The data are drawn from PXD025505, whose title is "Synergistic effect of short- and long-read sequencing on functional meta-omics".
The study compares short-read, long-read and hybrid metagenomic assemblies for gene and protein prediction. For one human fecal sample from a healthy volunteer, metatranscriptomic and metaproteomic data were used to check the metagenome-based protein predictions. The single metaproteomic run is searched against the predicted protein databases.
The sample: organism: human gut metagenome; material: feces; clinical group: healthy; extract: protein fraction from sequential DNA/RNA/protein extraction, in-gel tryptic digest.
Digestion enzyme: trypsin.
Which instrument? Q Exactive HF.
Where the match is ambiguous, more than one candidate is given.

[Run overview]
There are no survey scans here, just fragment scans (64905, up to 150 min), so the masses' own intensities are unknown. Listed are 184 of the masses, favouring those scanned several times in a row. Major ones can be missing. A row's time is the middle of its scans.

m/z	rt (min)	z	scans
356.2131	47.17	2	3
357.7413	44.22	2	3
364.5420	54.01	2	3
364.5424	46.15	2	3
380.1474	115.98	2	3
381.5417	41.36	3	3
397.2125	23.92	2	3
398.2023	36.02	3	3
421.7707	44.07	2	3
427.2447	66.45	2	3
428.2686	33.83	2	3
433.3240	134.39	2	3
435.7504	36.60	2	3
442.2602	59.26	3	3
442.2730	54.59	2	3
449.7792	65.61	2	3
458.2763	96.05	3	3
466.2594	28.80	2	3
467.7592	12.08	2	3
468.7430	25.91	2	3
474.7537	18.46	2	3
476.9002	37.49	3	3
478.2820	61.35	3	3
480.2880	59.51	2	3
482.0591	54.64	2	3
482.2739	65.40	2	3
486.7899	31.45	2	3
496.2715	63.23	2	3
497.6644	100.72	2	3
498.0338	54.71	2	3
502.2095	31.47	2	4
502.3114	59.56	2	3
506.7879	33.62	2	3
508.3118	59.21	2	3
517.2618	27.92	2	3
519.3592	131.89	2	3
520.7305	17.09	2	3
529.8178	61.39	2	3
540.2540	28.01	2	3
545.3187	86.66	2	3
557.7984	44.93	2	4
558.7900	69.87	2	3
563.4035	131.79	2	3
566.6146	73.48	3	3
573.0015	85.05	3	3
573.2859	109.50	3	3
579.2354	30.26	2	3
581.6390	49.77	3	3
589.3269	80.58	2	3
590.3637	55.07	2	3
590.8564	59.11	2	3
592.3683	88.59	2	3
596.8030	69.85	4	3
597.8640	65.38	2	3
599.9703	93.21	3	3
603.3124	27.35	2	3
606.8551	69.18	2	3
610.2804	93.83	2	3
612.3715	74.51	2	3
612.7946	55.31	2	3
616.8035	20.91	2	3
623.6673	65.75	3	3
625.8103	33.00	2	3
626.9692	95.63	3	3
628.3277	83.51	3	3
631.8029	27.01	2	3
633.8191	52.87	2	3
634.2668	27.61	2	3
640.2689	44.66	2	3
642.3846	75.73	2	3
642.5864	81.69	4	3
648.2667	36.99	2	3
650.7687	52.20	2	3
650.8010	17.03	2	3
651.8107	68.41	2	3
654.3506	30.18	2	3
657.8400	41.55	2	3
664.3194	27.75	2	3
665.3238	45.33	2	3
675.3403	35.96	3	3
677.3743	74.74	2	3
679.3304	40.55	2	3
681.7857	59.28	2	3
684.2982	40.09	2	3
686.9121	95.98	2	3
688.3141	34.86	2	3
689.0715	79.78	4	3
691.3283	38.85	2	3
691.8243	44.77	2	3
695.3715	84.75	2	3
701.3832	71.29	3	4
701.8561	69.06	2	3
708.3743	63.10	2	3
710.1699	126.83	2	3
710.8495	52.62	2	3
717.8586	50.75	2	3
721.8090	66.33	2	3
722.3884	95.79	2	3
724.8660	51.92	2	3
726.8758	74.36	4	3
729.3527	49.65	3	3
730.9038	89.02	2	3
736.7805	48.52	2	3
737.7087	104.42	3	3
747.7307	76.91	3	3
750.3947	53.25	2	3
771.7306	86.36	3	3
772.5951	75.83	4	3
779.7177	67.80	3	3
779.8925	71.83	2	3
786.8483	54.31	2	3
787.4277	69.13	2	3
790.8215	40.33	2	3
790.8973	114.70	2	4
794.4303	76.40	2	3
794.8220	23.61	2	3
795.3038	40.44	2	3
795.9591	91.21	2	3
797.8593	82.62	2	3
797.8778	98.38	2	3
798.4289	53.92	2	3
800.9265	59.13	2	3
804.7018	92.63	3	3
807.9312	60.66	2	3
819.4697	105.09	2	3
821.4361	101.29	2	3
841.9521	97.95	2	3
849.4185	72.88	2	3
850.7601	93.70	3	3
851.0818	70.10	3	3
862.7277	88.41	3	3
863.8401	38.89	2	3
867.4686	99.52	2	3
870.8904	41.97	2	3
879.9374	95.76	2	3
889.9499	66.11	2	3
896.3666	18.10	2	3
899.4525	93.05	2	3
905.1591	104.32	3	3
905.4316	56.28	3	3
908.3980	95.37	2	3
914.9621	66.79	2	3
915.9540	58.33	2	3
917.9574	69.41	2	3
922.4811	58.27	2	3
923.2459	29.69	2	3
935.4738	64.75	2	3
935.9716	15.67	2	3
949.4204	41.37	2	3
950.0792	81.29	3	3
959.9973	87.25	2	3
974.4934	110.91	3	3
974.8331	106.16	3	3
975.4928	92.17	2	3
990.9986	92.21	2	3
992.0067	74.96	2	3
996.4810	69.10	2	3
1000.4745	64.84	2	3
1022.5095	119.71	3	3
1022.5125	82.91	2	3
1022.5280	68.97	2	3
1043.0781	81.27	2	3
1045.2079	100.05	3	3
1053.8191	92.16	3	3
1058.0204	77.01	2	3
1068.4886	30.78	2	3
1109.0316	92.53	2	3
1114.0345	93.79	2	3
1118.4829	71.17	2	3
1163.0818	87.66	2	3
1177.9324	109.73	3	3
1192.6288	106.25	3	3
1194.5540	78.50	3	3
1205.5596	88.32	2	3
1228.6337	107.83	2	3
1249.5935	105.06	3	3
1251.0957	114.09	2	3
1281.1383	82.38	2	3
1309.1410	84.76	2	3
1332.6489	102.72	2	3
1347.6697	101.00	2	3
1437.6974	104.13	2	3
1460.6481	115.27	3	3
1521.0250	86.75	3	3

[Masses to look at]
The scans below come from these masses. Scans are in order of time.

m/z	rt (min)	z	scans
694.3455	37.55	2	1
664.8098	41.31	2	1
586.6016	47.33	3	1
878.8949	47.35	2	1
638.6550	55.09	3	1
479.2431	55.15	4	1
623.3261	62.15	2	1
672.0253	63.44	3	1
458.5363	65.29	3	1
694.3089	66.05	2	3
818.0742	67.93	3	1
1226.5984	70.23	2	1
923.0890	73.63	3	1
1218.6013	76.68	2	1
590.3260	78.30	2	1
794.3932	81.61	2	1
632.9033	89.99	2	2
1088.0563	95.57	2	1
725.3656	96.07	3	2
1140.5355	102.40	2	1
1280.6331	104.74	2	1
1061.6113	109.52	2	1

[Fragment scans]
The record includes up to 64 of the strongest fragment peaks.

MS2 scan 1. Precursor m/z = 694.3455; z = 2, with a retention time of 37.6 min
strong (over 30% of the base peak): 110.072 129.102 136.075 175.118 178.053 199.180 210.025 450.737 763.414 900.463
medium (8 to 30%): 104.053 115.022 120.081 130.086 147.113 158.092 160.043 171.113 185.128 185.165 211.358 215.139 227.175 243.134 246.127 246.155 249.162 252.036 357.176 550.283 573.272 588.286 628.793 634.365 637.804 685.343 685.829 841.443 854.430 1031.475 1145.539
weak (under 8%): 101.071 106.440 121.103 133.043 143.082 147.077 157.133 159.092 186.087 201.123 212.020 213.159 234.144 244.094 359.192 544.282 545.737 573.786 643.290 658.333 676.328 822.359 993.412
Peak identities: [(175.118, "y1 +R"), (246.155, "y2 +A"), (634.365, "y5 +QFL"), (763.414, "y6 +E"), (900.463, "y7 +H"), (450.737, "y7++"), (1145.539, "y9 +NM"), (573.272, "y9++"), (637.804, "y10++ +E"), (243.134, "b2 +IE"), (357.176, "b3 +N"), (158.092, "y1-NH3"), (628.793, "y10-H2O++"), (215.139, "a2"), (685.343, "p-H2O++"), (685.829, "p-NH3++"), (101.071, "Imm-Q"), (104.053, "Imm-M"), (110.072, "Imm-H"), (120.081, "Imm-F")]
First choice: IENMHEQFLAR - secure, 99%

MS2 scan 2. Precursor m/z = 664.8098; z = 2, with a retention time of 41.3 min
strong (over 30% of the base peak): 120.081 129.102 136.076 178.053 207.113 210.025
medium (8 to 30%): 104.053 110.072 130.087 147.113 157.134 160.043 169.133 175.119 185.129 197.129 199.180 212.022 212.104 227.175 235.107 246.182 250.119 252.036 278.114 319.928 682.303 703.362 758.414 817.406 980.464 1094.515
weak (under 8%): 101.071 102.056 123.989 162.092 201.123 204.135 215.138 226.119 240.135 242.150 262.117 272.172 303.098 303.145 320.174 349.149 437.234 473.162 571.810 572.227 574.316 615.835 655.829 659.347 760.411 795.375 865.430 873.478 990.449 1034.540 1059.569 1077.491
Peak identities: [(147.113, "y1 +K"), (246.182, "y2 +V"), (574.316, "y5 +NDV"), (703.362, "y6 +E"), (817.406, "y7 +N"), (980.464, "y8 +Y"), (1094.515, "y9 +N"), (235.107, "b2 +SF"), (349.149, "b3 +N"), (129.102, "y1-H2O"), (130.087, "y1-NH3"), (1077.491, "y9-NH3"), (207.113, "a2"), (250.119, "internal NY-CO"), (262.117, "internal FN"), (278.114, "internal NY"), (473.162, "internal NEND"), (102.056, "Imm-E"), (120.081, "Imm-F"), (136.076, "Imm-Y")]
First choice: SFNYNENDVVK - secure, 99%

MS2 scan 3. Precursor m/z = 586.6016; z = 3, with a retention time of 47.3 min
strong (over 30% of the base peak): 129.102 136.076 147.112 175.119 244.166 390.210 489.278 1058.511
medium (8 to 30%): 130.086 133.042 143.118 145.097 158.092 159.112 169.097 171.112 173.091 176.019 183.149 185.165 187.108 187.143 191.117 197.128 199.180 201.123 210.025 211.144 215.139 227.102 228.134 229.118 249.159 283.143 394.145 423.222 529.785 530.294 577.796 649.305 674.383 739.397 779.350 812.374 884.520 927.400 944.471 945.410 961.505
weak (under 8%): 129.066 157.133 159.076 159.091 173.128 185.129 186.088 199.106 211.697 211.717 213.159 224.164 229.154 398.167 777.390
Peak identities: [(175.119, "y1 +R"), (390.210, "y4 +GTG"), (489.278, "y5 +V"), (649.305, "y6 +C(+57.02)"), (812.374, "y7 +Y"), (927.400, "y8 +D"), (158.092, "y1-NH3"), (191.117, "a2"), (133.042, "Imm-C(cam)"), (136.076, "Imm-Y")]
First choice: AFFHNNVDYC(+57.02)VGTGR picked at isotope +1 - probable, 90%

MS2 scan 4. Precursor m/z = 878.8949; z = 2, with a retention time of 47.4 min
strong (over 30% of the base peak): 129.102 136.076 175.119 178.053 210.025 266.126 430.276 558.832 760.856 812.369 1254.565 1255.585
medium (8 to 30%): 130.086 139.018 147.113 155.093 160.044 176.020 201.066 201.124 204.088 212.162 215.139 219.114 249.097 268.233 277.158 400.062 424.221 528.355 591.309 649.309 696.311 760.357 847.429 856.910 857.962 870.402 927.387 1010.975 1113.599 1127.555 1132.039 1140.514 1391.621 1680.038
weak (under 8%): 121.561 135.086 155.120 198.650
Peak identities: [(175.119, "y1 +R"), (649.309, "y6"), (812.369, "y7 +Y"), (927.387, "y8 +D"), (1140.514, "y10 +NV"), (1254.565, "y11 +N"), (1391.621, "y12 +H"), (696.311, "y12++"), (219.114, "b2 +AF"), (136.076, "Imm-Y")]
First choice: AFFHNNVDYC(+57.02)VGTGR - secure, 99%

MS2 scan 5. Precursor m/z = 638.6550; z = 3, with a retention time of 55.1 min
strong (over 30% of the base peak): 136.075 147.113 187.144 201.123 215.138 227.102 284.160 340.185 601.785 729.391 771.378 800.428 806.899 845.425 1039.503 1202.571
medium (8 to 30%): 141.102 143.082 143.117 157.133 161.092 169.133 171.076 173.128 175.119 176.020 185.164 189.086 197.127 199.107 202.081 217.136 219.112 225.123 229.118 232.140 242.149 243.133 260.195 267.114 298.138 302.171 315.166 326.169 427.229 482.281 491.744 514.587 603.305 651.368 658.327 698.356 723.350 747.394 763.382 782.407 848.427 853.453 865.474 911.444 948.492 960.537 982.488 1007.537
Peak identities: [(175.119, "y1 +R"), (232.140, "y2 +G"), (482.281, "y4 +HL"), (698.356, "y6 +SE"), (845.425, "y7 +F"), (982.488, "y8 +H"), (491.744, "y8++"), (1039.503, "y9 +G"), (1202.571, "y10 +Y"), (601.785, "y10++"), (658.327, "y11++ +I"), (771.378, "y13++ +PE"), (806.899, "y14++ +A"), (189.086, "b2 +ST"), (302.171, "b3 +I"), (171.076, "b2-H2O"), (284.160, "b3-H2O"), (161.092, "a2"), (298.138, "internal APE"), (340.185, "internal PEI"), (136.075, "Imm-Y")]
First choice: STIAPEIYGHFSEHLGR - secure, 99%

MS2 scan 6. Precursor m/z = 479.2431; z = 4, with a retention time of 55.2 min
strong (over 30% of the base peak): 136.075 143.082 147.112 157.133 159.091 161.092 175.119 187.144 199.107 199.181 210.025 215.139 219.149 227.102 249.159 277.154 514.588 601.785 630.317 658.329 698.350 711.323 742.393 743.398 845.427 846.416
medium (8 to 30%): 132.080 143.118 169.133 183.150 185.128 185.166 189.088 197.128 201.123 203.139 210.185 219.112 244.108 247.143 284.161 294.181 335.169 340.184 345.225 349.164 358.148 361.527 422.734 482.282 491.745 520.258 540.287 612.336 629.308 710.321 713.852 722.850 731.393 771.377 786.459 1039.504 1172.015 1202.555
The same neutral mass as scan 5, in a different charge state and at about the same time. Recurring here: scan 5's y6, y7, y8++, y9, y10, y10++, y11++ and y13++.
Peak identities: [(175.119, "y1 +R"), (345.225, "y3 +LG"), (482.282, "y4 +H"), (698.350, "y6 +SE"), (845.427, "y7 +F"), (491.745, "y8++ +H"), (1039.504, "y9 +G"), (520.258, "y9++"), (1202.555, "y10 +Y"), (601.785, "y10++"), (658.329, "y11++ +I"), (722.850, "y12++ +E"), (771.377, "y13++ +P"), (514.588, "y13+++"), (189.088, "b2 +ST"), (713.852, "y12-H2O++"), (284.161, "b3-H2O"), (161.092, "a2"), (340.184, "internal PEI"), (358.148, "internal YGH"), (136.075, "Imm-Y")]
First choice: STIAPEIYGHFSEHLGR - secure, 99%

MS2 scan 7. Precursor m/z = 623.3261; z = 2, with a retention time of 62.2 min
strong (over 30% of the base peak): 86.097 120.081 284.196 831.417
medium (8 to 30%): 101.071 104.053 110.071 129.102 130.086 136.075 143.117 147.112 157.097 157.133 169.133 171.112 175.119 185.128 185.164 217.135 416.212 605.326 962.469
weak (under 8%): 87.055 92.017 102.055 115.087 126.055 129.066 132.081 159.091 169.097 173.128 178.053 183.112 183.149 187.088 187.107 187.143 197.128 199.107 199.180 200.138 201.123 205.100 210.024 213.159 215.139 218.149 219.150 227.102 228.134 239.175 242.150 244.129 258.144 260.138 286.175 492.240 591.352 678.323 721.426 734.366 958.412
Peak identities: [(175.119, "y1 +R"), (492.240, "y4 +STE"), (605.326, "y5 +L"), (734.366, "y6 +E"), (831.417, "y7 +P"), (416.212, "y7++"), (171.112, "b2 +GI"), (284.196, "b3 +L"), (143.117, "a2"), (173.128, "internal LS-CO"), (183.112, "internal LS-H2O"), (199.107, "internal PE-CO"), (201.123, "internal LS"), (227.102, "internal PE"), (86.097, "Imm-L/I"), (102.055, "Imm-E"), (104.053, "Imm-M")]
First choice: GILMPELSTER - probable, 90%

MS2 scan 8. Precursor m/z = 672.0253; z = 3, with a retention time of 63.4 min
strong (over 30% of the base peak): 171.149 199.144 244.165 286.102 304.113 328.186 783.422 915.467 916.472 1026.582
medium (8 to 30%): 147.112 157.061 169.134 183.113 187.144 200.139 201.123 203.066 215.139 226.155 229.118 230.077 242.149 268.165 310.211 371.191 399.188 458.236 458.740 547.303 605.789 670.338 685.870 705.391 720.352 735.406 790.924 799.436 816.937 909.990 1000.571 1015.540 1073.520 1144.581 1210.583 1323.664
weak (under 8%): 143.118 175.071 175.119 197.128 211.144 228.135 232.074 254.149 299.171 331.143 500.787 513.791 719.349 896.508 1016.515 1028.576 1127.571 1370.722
Peak identities: [(147.112, "y1 +K"), (244.165, "y2 +P"), (1026.582, "y9"), (513.791, "y9++"), (1370.722, "y12 +AC(+57.02)L"), (685.870, "y12++"), (735.406, "y13++ +V"), (799.436, "y14++ +Q"), (203.066, "b2 +SD"), (304.113, "b3 +T"), (226.155, "y2-H2O"), (328.186, "y6-NH3++"), (790.924, "y14-NH3++"), (286.102, "b3-H2O"), (399.188, "b4-H2O"), (720.352, "b13-H2O++"), (175.071, "a2"), (299.171, "internal QVA"), (331.143, "internal VAC(+57.02)"), (670.338, "internal PEKDSL")]
First choice: SDTIQVAC(+57.02)LPEKDSLLPK - probable, 90%

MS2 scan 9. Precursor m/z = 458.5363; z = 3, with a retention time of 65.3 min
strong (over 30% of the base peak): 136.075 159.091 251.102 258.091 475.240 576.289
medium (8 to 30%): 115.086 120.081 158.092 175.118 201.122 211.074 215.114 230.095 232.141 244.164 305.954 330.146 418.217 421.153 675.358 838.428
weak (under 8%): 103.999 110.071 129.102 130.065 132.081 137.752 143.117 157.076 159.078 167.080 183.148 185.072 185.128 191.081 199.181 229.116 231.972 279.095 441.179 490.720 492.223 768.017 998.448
Peak identities: [(175.118, "y1 +R"), (232.141, "y2 +G"), (418.217, "y3 +W"), (475.240, "y4 +G"), (576.289, "y5 +T"), (675.358, "y6 +V"), (838.428, "y7 +Y"), (998.448, "y8 +C(+57.02)"), (279.095, "b2 +DY"), (158.092, "y1-NH3"), (215.114, "y2-NH3"), (490.720, "y8-H2O++"), (251.102, "a2"), (201.122, "internal VT"), (230.095, "internal PC(+57.02)-CO"), (258.091, "internal PC(+57.02)"), (421.153, "internal YPC(+57.02)"), (136.075, "Imm-Y"), (159.091, "Imm-W")]
First choice: DYPC(+57.02)YVTGWGR - secure, 99%

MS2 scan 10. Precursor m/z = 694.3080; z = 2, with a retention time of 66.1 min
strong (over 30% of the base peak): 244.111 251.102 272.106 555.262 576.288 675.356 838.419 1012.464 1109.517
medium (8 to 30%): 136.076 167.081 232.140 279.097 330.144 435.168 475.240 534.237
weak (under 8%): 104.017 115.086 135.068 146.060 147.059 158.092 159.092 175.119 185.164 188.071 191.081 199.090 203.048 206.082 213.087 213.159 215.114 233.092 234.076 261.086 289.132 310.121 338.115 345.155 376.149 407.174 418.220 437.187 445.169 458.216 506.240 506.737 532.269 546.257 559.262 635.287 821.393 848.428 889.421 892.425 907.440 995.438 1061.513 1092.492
Against scan 9, this peptide measures about 14.01 Da heavier. Recurring here: that scan's b2, y1, y2, y3, y4, y5, y6 and y7. Moved by the same mass: scan 9's y8 to 1012.464.
Peak identities: [(175.119, "y1 +R"), (232.140, "y2 +G"), (418.220, "y3 +W"), (475.240, "y4 +G"), (576.288, "y5 +T"), (675.356, "y6 +V"), (838.419, "y7 +Y"), (1012.464, "y8 +C(+71.04)"), (506.737, "y8++"), (1109.517, "y9 +P"), (555.262, "y9++"), (279.097, "b2 +DY"), (376.149, "b3 +P"), (158.092, "y1-NH3"), (215.114, "y2-NH3"), (458.216, "y4-NH3"), (559.262, "y5-NH3"), (821.393, "y7-NH3"), (995.438, "y8-NH3"), (1092.492, "y9-NH3"), (546.257, "y9-H2O++"), (261.086, "b2-H2O"), (251.102, "a2"), (244.111, "internal PC(+71.04)-CO"), (272.106, "internal PC(+71.04)"), (310.121, "internal C(+71.04)Y-CO"), (338.115, "internal C(+71.04)Y"), (345.155, "internal TGW"), (435.168, "internal YPC(+71.04)"), (437.187, "internal C(+71.04)YV"), (534.237, "internal PC(+71.04)YV"), (635.287, "internal PC(+71.04)YVT"), (136.076, "Imm-Y"), (159.092, "Imm-W")]
First choice: DYPC(+71.04)YVTGWGR - probable, 90%

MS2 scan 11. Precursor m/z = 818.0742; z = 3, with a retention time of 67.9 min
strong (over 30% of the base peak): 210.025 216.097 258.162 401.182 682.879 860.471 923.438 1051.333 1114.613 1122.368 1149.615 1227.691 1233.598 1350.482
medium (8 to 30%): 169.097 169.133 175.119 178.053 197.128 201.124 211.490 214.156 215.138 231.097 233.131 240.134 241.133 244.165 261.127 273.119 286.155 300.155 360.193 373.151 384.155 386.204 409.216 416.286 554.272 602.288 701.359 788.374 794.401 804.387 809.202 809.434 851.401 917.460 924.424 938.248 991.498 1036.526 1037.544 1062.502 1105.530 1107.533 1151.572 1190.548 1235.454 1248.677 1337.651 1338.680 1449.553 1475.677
Peak identities: [(860.471, "y8"), (991.498, "y9 +M"), (1105.530, "y10 +N"), (1233.598, "y12 +GA"), (261.127, "b2 +M(+15.99)L"), (360.193, "b3 +V"), (602.288, "b6 +ANG"), (701.359, "b7 +V"), (197.128, "b2-CH4SO"), (233.131, "a2")]
First choice: M(+15.99)LVANGVTSVTEGANMPTTLEATK picked at isotope +1 - probable, 90%

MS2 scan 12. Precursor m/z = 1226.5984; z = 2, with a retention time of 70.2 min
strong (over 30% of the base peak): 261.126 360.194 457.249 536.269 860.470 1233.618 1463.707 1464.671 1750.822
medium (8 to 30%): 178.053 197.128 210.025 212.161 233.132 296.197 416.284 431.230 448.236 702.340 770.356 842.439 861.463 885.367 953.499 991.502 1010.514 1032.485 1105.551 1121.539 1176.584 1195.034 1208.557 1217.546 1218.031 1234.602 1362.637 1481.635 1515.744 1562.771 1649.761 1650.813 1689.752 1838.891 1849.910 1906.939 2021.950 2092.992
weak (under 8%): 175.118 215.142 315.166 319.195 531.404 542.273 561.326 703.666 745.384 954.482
Peak identities: [(319.195, "y3 +ATK"), (448.236, "y4 +E"), (561.326, "y5 +L"), (860.470, "y8 +PTT"), (991.502, "y9 +M"), (1105.551, "y10 +N"), (1176.584, "y11 +A"), (1233.618, "y12 +G"), (1362.637, "y13 +E"), (1463.707, "y14 +T"), (1562.771, "y15 +V"), (1750.822, "y17 +TS"), (1849.910, "y18 +V"), (1906.939, "y19 +G"), (2021.950, "y20 +N(+0.98)"), (2092.992, "y21 +A"), (261.126, "b2 +M(+15.99)L"), (360.194, "b3 +V"), (431.230, "b4 +A"), (702.340, "b7 +N(+0.98)GV"), (1689.752, "b17"), (197.128, "b2-CH4SO"), (296.197, "b3-CH4SO"), (233.132, "a2")]
First choice: M(+15.99)LVAN(+0.98)GVTSVTEGANMPTTLEATK - secure, 98%

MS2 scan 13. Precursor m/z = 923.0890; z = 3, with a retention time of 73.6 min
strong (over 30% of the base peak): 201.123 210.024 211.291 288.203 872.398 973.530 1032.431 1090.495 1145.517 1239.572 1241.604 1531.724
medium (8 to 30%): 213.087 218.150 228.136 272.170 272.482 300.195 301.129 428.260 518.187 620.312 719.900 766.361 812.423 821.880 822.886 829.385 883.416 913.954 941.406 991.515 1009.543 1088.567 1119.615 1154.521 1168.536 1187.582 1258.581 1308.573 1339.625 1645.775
Peak identities: [(218.150, "y2 +AK"), (812.423, "y8"), (1241.604, "y12"), (941.406, "y17++"), (201.123, "b2 +TV"), (300.195, "b3 +V")]
First choice: TVVWNGPMGC(+57.02)FEM(+15.99)PNFAHGTEAVAK picked at isotope +1 - favoured, 65% / TVVWN(+0.98)GPMGC(+57.02)FEM(+15.99)PNFAHGTEAVAK - outside chance, 15% / TVVWNGPM(+15.99)GC(+57.02)FEMPNFAHGTEAVAK picked at isotope +1 - outside chance, 10%

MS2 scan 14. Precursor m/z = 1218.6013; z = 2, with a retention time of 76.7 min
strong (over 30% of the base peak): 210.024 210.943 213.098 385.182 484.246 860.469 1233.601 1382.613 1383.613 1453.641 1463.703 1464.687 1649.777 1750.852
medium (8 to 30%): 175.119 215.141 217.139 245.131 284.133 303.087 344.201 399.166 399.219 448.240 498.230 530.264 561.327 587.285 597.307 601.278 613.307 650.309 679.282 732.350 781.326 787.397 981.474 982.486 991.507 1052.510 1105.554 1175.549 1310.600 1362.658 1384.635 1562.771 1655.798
Relative to scan 12, the neutral mass is about 15.99 Da lighter. Recurring here: that scan's y8, y9, y10, y12, y13, y14, y15 and y17. Moved by the same mass: scan 12's b2 to 245.131, b3 to 344.201.
Peak identities: [(448.240, "y4"), (561.327, "y5 +L"), (860.469, "y8 +PTT"), (991.507, "y9 +M"), (1105.554, "y10 +N"), (1233.601, "y12 +GA"), (1362.658, "y13 +E"), (1463.703, "y14 +T"), (732.350, "y14++"), (1562.771, "y15 +V"), (1750.852, "y17 +TS"), (245.131, "b2 +ML"), (344.201, "b3 +V"), (530.264, "b5 +AN(+0.98)"), (587.285, "b6 +G"), (787.397, "b8 +VT"), (1655.798, "b17-H2O"), (217.139, "a2"), (215.141, "internal TL")]
First choice: MLVAN(+0.98)GVTSVTEGANMPTTLEATK - secure, 98%

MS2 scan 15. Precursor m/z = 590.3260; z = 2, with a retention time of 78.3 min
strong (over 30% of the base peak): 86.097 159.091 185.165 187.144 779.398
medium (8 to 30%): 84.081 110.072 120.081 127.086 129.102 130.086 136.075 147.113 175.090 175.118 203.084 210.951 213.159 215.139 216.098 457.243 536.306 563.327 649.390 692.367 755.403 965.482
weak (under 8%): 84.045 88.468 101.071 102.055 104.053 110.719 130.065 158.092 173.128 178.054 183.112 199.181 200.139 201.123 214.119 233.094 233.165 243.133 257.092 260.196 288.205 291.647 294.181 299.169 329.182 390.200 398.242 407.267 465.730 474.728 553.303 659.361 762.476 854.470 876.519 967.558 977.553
Peak identities: [(147.113, "y1 +K"), (260.196, "y2 +I"), (407.267, "y3 +F"), (536.306, "y4 +E"), (649.390, "y5 +I"), (762.476, "y6 +I"), (876.519, "y7 +N"), (977.553, "y8 +T"), (203.084, "b2 +AM"), (129.102, "y1-H2O"), (130.086, "y1-NH3"), (175.090, "a2"), (329.182, "internal TNI"), (390.200, "internal IEF"), (84.045, "Imm-E-H2O"), (84.081, "Imm-K-NH3"), (86.097, "Imm-L/I"), (102.055, "Imm-E"), (104.053, "Imm-M"), (120.081, "Imm-F")]
First choice: AMTNIIEFIK - secure, 99%

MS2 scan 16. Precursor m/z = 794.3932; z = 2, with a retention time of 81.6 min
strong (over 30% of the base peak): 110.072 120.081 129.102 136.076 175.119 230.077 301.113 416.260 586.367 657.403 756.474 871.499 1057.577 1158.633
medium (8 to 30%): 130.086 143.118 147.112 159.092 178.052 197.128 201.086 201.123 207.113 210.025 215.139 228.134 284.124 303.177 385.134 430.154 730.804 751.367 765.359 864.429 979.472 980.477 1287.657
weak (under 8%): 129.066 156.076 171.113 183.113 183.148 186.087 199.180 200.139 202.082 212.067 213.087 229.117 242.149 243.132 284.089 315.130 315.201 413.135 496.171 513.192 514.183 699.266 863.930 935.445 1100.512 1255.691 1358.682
Peak identities: [(175.119, "y1 +R"), (303.177, "y2 +Q"), (416.260, "y3 +I"), (586.367, "y5 +GL"), (657.403, "y6 +A"), (756.474, "y7 +V"), (871.499, "y8 +D"), (1057.577, "y9 +W"), (1158.633, "y10 +T"), (1287.657, "y11 +E"), (230.077, "b2 +DN"), (301.113, "b3 +A"), (430.154, "b4 +E"), (212.067, "b2-H2O"), (284.089, "b3-NH3"), (413.135, "b4-NH3"), (513.192, "b5-H2O"), (514.183, "b5-NH3"), (699.266, "b6-H2O"), (202.082, "a2"), (129.066, "internal AG"), (143.118, "internal VA-CO"), (171.113, "internal VA"), (186.087, "internal NA"), (201.086, "internal AE"), (228.134, "internal VAG"), (242.149, "internal IQ"), (315.130, "internal NAE"), (159.092, "Imm-W")]
First choice: DNAETWDVAGLIQR - secure, 99%

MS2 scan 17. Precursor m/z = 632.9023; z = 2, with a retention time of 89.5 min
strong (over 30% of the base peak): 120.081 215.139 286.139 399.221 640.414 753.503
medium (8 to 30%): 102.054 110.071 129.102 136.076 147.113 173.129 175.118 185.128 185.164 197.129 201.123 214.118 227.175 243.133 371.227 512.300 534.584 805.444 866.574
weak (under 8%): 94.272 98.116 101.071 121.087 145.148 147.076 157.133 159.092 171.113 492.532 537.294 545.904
Peak identities: [(175.118, "y1 +R"), (640.414, "y6"), (753.503, "y7 +L"), (866.574, "y8 +I"), (171.113, "b2 +LG"), (286.139, "b3 +D"), (399.221, "b4 +L"), (512.300, "b5 +I"), (371.227, "a4"), (157.133, "internal IA-CO"), (185.128, "internal IA"), (227.175, "internal LI")]
First choice: LGDLILPIAAIR - uncertain, 50% / IGDLILPIAAIR - uncertain, 50%
Mass alone cannot separate the I and L versions.

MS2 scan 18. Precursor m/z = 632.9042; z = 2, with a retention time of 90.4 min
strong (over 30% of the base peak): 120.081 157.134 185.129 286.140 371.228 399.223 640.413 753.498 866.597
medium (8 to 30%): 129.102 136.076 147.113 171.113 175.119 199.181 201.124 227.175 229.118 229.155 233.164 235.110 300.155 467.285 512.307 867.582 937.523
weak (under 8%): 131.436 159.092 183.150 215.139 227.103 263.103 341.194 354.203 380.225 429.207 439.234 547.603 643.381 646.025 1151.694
Peak identities: [(175.119, "y1 +R"), (640.413, "y6"), (753.498, "y7 +L"), (171.113, "b2 +LG"), (286.140, "b3 +D"), (399.223, "b4 +L"), (512.307, "b5 +I"), (371.228, "a4"), (157.134, "internal IA-CO"), (185.129, "internal IA"), (199.181, "internal LI-CO"), (201.124, "internal DL-CO"), (227.175, "internal LI"), (229.118, "internal DL")]
First choice: LGDLILPIAAIR - uncertain, 50% / IGDLILPIAAIR - uncertain, 50%
Mass alone cannot separate the I and L versions.

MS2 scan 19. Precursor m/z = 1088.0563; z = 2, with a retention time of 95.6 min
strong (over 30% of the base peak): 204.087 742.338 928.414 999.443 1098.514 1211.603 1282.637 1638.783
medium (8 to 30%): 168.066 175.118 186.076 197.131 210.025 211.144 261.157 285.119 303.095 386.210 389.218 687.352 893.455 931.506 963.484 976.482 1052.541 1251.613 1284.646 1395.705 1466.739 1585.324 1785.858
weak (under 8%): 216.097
Peak identities: [(175.118, "y1 +R"), (742.338, "y6"), (928.414, "y8 +AD"), (999.443, "y9 +A"), (1098.514, "y10 +V"), (1211.603, "y11 +I"), (1282.637, "y12 +A"), (1395.705, "y13 +I"), (1466.739, "y14 +A"), (1638.783, "y16 +GD"), (1785.858, "y17 +F"), (893.455, "y17++"), (261.157, "b2 +IF"), (389.218, "b3 +Q"), (963.484, "b9")]
First choice: IFQFGDAIAIVAADTEEHAR picked at isotope +1 - secure, 99%

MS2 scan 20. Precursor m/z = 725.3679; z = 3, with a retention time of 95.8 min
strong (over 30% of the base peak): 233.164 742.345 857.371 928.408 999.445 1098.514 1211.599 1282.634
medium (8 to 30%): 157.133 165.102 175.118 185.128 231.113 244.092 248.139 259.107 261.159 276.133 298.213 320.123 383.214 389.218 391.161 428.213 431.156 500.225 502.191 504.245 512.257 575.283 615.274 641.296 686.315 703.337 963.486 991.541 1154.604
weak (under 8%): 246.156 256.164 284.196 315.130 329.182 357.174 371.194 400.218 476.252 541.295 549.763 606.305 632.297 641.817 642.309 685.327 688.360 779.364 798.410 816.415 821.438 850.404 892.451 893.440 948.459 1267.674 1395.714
Peak identities: [(175.118, "y1 +R"), (246.156, "y2 +A"), (383.214, "y3 +H"), (512.257, "y4 +E"), (641.296, "y5 +E"), (742.345, "y6 +T"), (857.371, "y7 +D"), (928.408, "y8 +A"), (999.445, "y9 +A"), (500.225, "y9++"), (1098.514, "y10 +V"), (549.763, "y10++"), (1211.599, "y11 +I"), (606.305, "y11++"), (1282.634, "y12 +A"), (641.817, "y12++"), (1395.714, "y13 +I"), (893.440, "y17++"), (261.159, "b2 +IF"), (389.218, "b3 +Q"), (779.364, "b7"), (892.451, "b8 +I"), (963.486, "b9 +A"), (948.459, "y18-H2O++"), (233.164, "a2"), (157.133, "internal AI-CO"), (185.128, "internal AI"), (244.092, "internal GDA"), (248.139, "internal FQ-CO"), (256.164, "internal AIA"), (276.133, "internal FQ"), (284.196, "internal AIV"), (298.213, "internal IAI"), (320.123, "internal FGD"), (357.174, "internal GDAI"), (371.194, "internal DAIA"), (391.161, "internal FGDA")]
First choice: IFQFGDAIAIVAADTEEHAR - secure, 99%

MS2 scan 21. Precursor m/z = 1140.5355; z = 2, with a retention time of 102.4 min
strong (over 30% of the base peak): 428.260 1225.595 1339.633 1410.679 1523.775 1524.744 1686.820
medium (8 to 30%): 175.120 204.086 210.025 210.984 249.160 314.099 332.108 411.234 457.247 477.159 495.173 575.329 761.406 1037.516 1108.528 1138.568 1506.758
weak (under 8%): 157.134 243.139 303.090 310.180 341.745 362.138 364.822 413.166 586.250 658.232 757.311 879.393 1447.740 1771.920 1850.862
Peak identities: [(175.120, "y1 +R"), (428.260, "y4 +PGV"), (575.329, "y5 +F"), (761.406, "y6 +W"), (1037.516, "y8 +FE"), (1138.568, "y9 +T"), (1225.595, "y10 +S"), (1339.633, "y11 +N"), (1410.679, "y12 +A"), (1523.775, "y13 +I"), (1686.820, "y14 +Y"), (757.311, "b6"), (411.234, "y4-NH3"), (413.166, "b4-H2O"), (314.099, "internal DDT-H2O"), (332.108, "internal DDT"), (495.173, "internal DDTY")]
First choice: VDDTYYIANSTFEWFPGVR - secure, 99%

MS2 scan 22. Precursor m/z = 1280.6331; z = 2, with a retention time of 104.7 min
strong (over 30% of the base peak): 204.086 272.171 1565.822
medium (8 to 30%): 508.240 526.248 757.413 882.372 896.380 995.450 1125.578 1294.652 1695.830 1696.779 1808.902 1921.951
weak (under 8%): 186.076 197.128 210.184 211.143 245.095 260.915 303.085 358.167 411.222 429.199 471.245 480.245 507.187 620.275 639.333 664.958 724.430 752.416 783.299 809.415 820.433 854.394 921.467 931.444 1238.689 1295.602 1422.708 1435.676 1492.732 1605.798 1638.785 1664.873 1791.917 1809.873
Peak identities: [(272.171, "y2 +PR"), (757.413, "y7"), (1125.578, "y11"), (1238.689, "y12 +L"), (1565.822, "y15 +PTE"), (1664.873, "y16 +V"), (211.143, "b2 +IP"), (620.275, "b5 +M(+15.99)FD"), (896.380, "b7 +FE"), (995.450, "b8 +V"), (1435.676, "b12"), (197.128, "internal VP"), (245.095, "internal PM(+15.99)"), (507.187, "internal PM(+15.99)FD"), (783.299, "internal PM(+15.99)FDFE")]
First choice: IPM(+15.99)FDFEVPTELPGVDSGILDPR - probable, 90%

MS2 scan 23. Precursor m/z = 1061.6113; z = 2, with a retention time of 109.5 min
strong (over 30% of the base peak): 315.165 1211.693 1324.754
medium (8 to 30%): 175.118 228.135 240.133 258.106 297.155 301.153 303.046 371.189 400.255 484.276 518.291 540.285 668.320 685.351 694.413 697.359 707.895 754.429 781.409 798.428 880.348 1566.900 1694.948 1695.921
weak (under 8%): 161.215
Peak identities: no assignments
First choice: unidentified

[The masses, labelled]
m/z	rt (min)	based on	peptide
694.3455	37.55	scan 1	IENMHEQFLAR
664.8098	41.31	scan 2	SFNYNENDVVK
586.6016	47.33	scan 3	AFFHNNVDYC(+57.02)VGTGR picked at isotope +1
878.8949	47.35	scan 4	AFFHNNVDYC(+57.02)VGTGR
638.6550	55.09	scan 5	STIAPEIYGHFSEHLGR
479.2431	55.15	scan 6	STIAPEIYGHFSEHLGR
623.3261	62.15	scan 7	GILMPELSTER
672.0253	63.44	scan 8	SDTIQVAC(+57.02)LPEKDSLLPK
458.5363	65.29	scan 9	DYPC(+57.02)YVTGWGR
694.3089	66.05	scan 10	DYPC(+71.04)YVTGWGR
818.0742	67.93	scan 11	M(+15.99)LVANGVTSVTEGANMPTTLEATK picked at isotope +1
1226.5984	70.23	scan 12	M(+15.99)LVAN(+0.98)GVTSVTEGANMPTTLEATK
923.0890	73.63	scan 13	TVVWNGPMGC(+57.02)FEM(+15.99)PNFAHGTEAVAK picked at isotope +1 (modification uncertain)
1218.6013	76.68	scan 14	MLVAN(+0.98)GVTSVTEGANMPTTLEATK
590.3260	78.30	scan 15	AMTNIIEFIK
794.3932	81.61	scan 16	DNAETWDVAGLIQR
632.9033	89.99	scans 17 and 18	LGDLILPIAAIR (I or L uncertain)
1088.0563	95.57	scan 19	IFQFGDAIAIVAADTEEHAR picked at isotope +1
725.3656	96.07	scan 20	IFQFGDAIAIVAADTEEHAR
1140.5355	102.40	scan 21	VDDTYYIANSTFEWFPGVR
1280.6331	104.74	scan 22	IPM(+15.99)FDFEVPTELPGVDSGILDPR
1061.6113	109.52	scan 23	unknown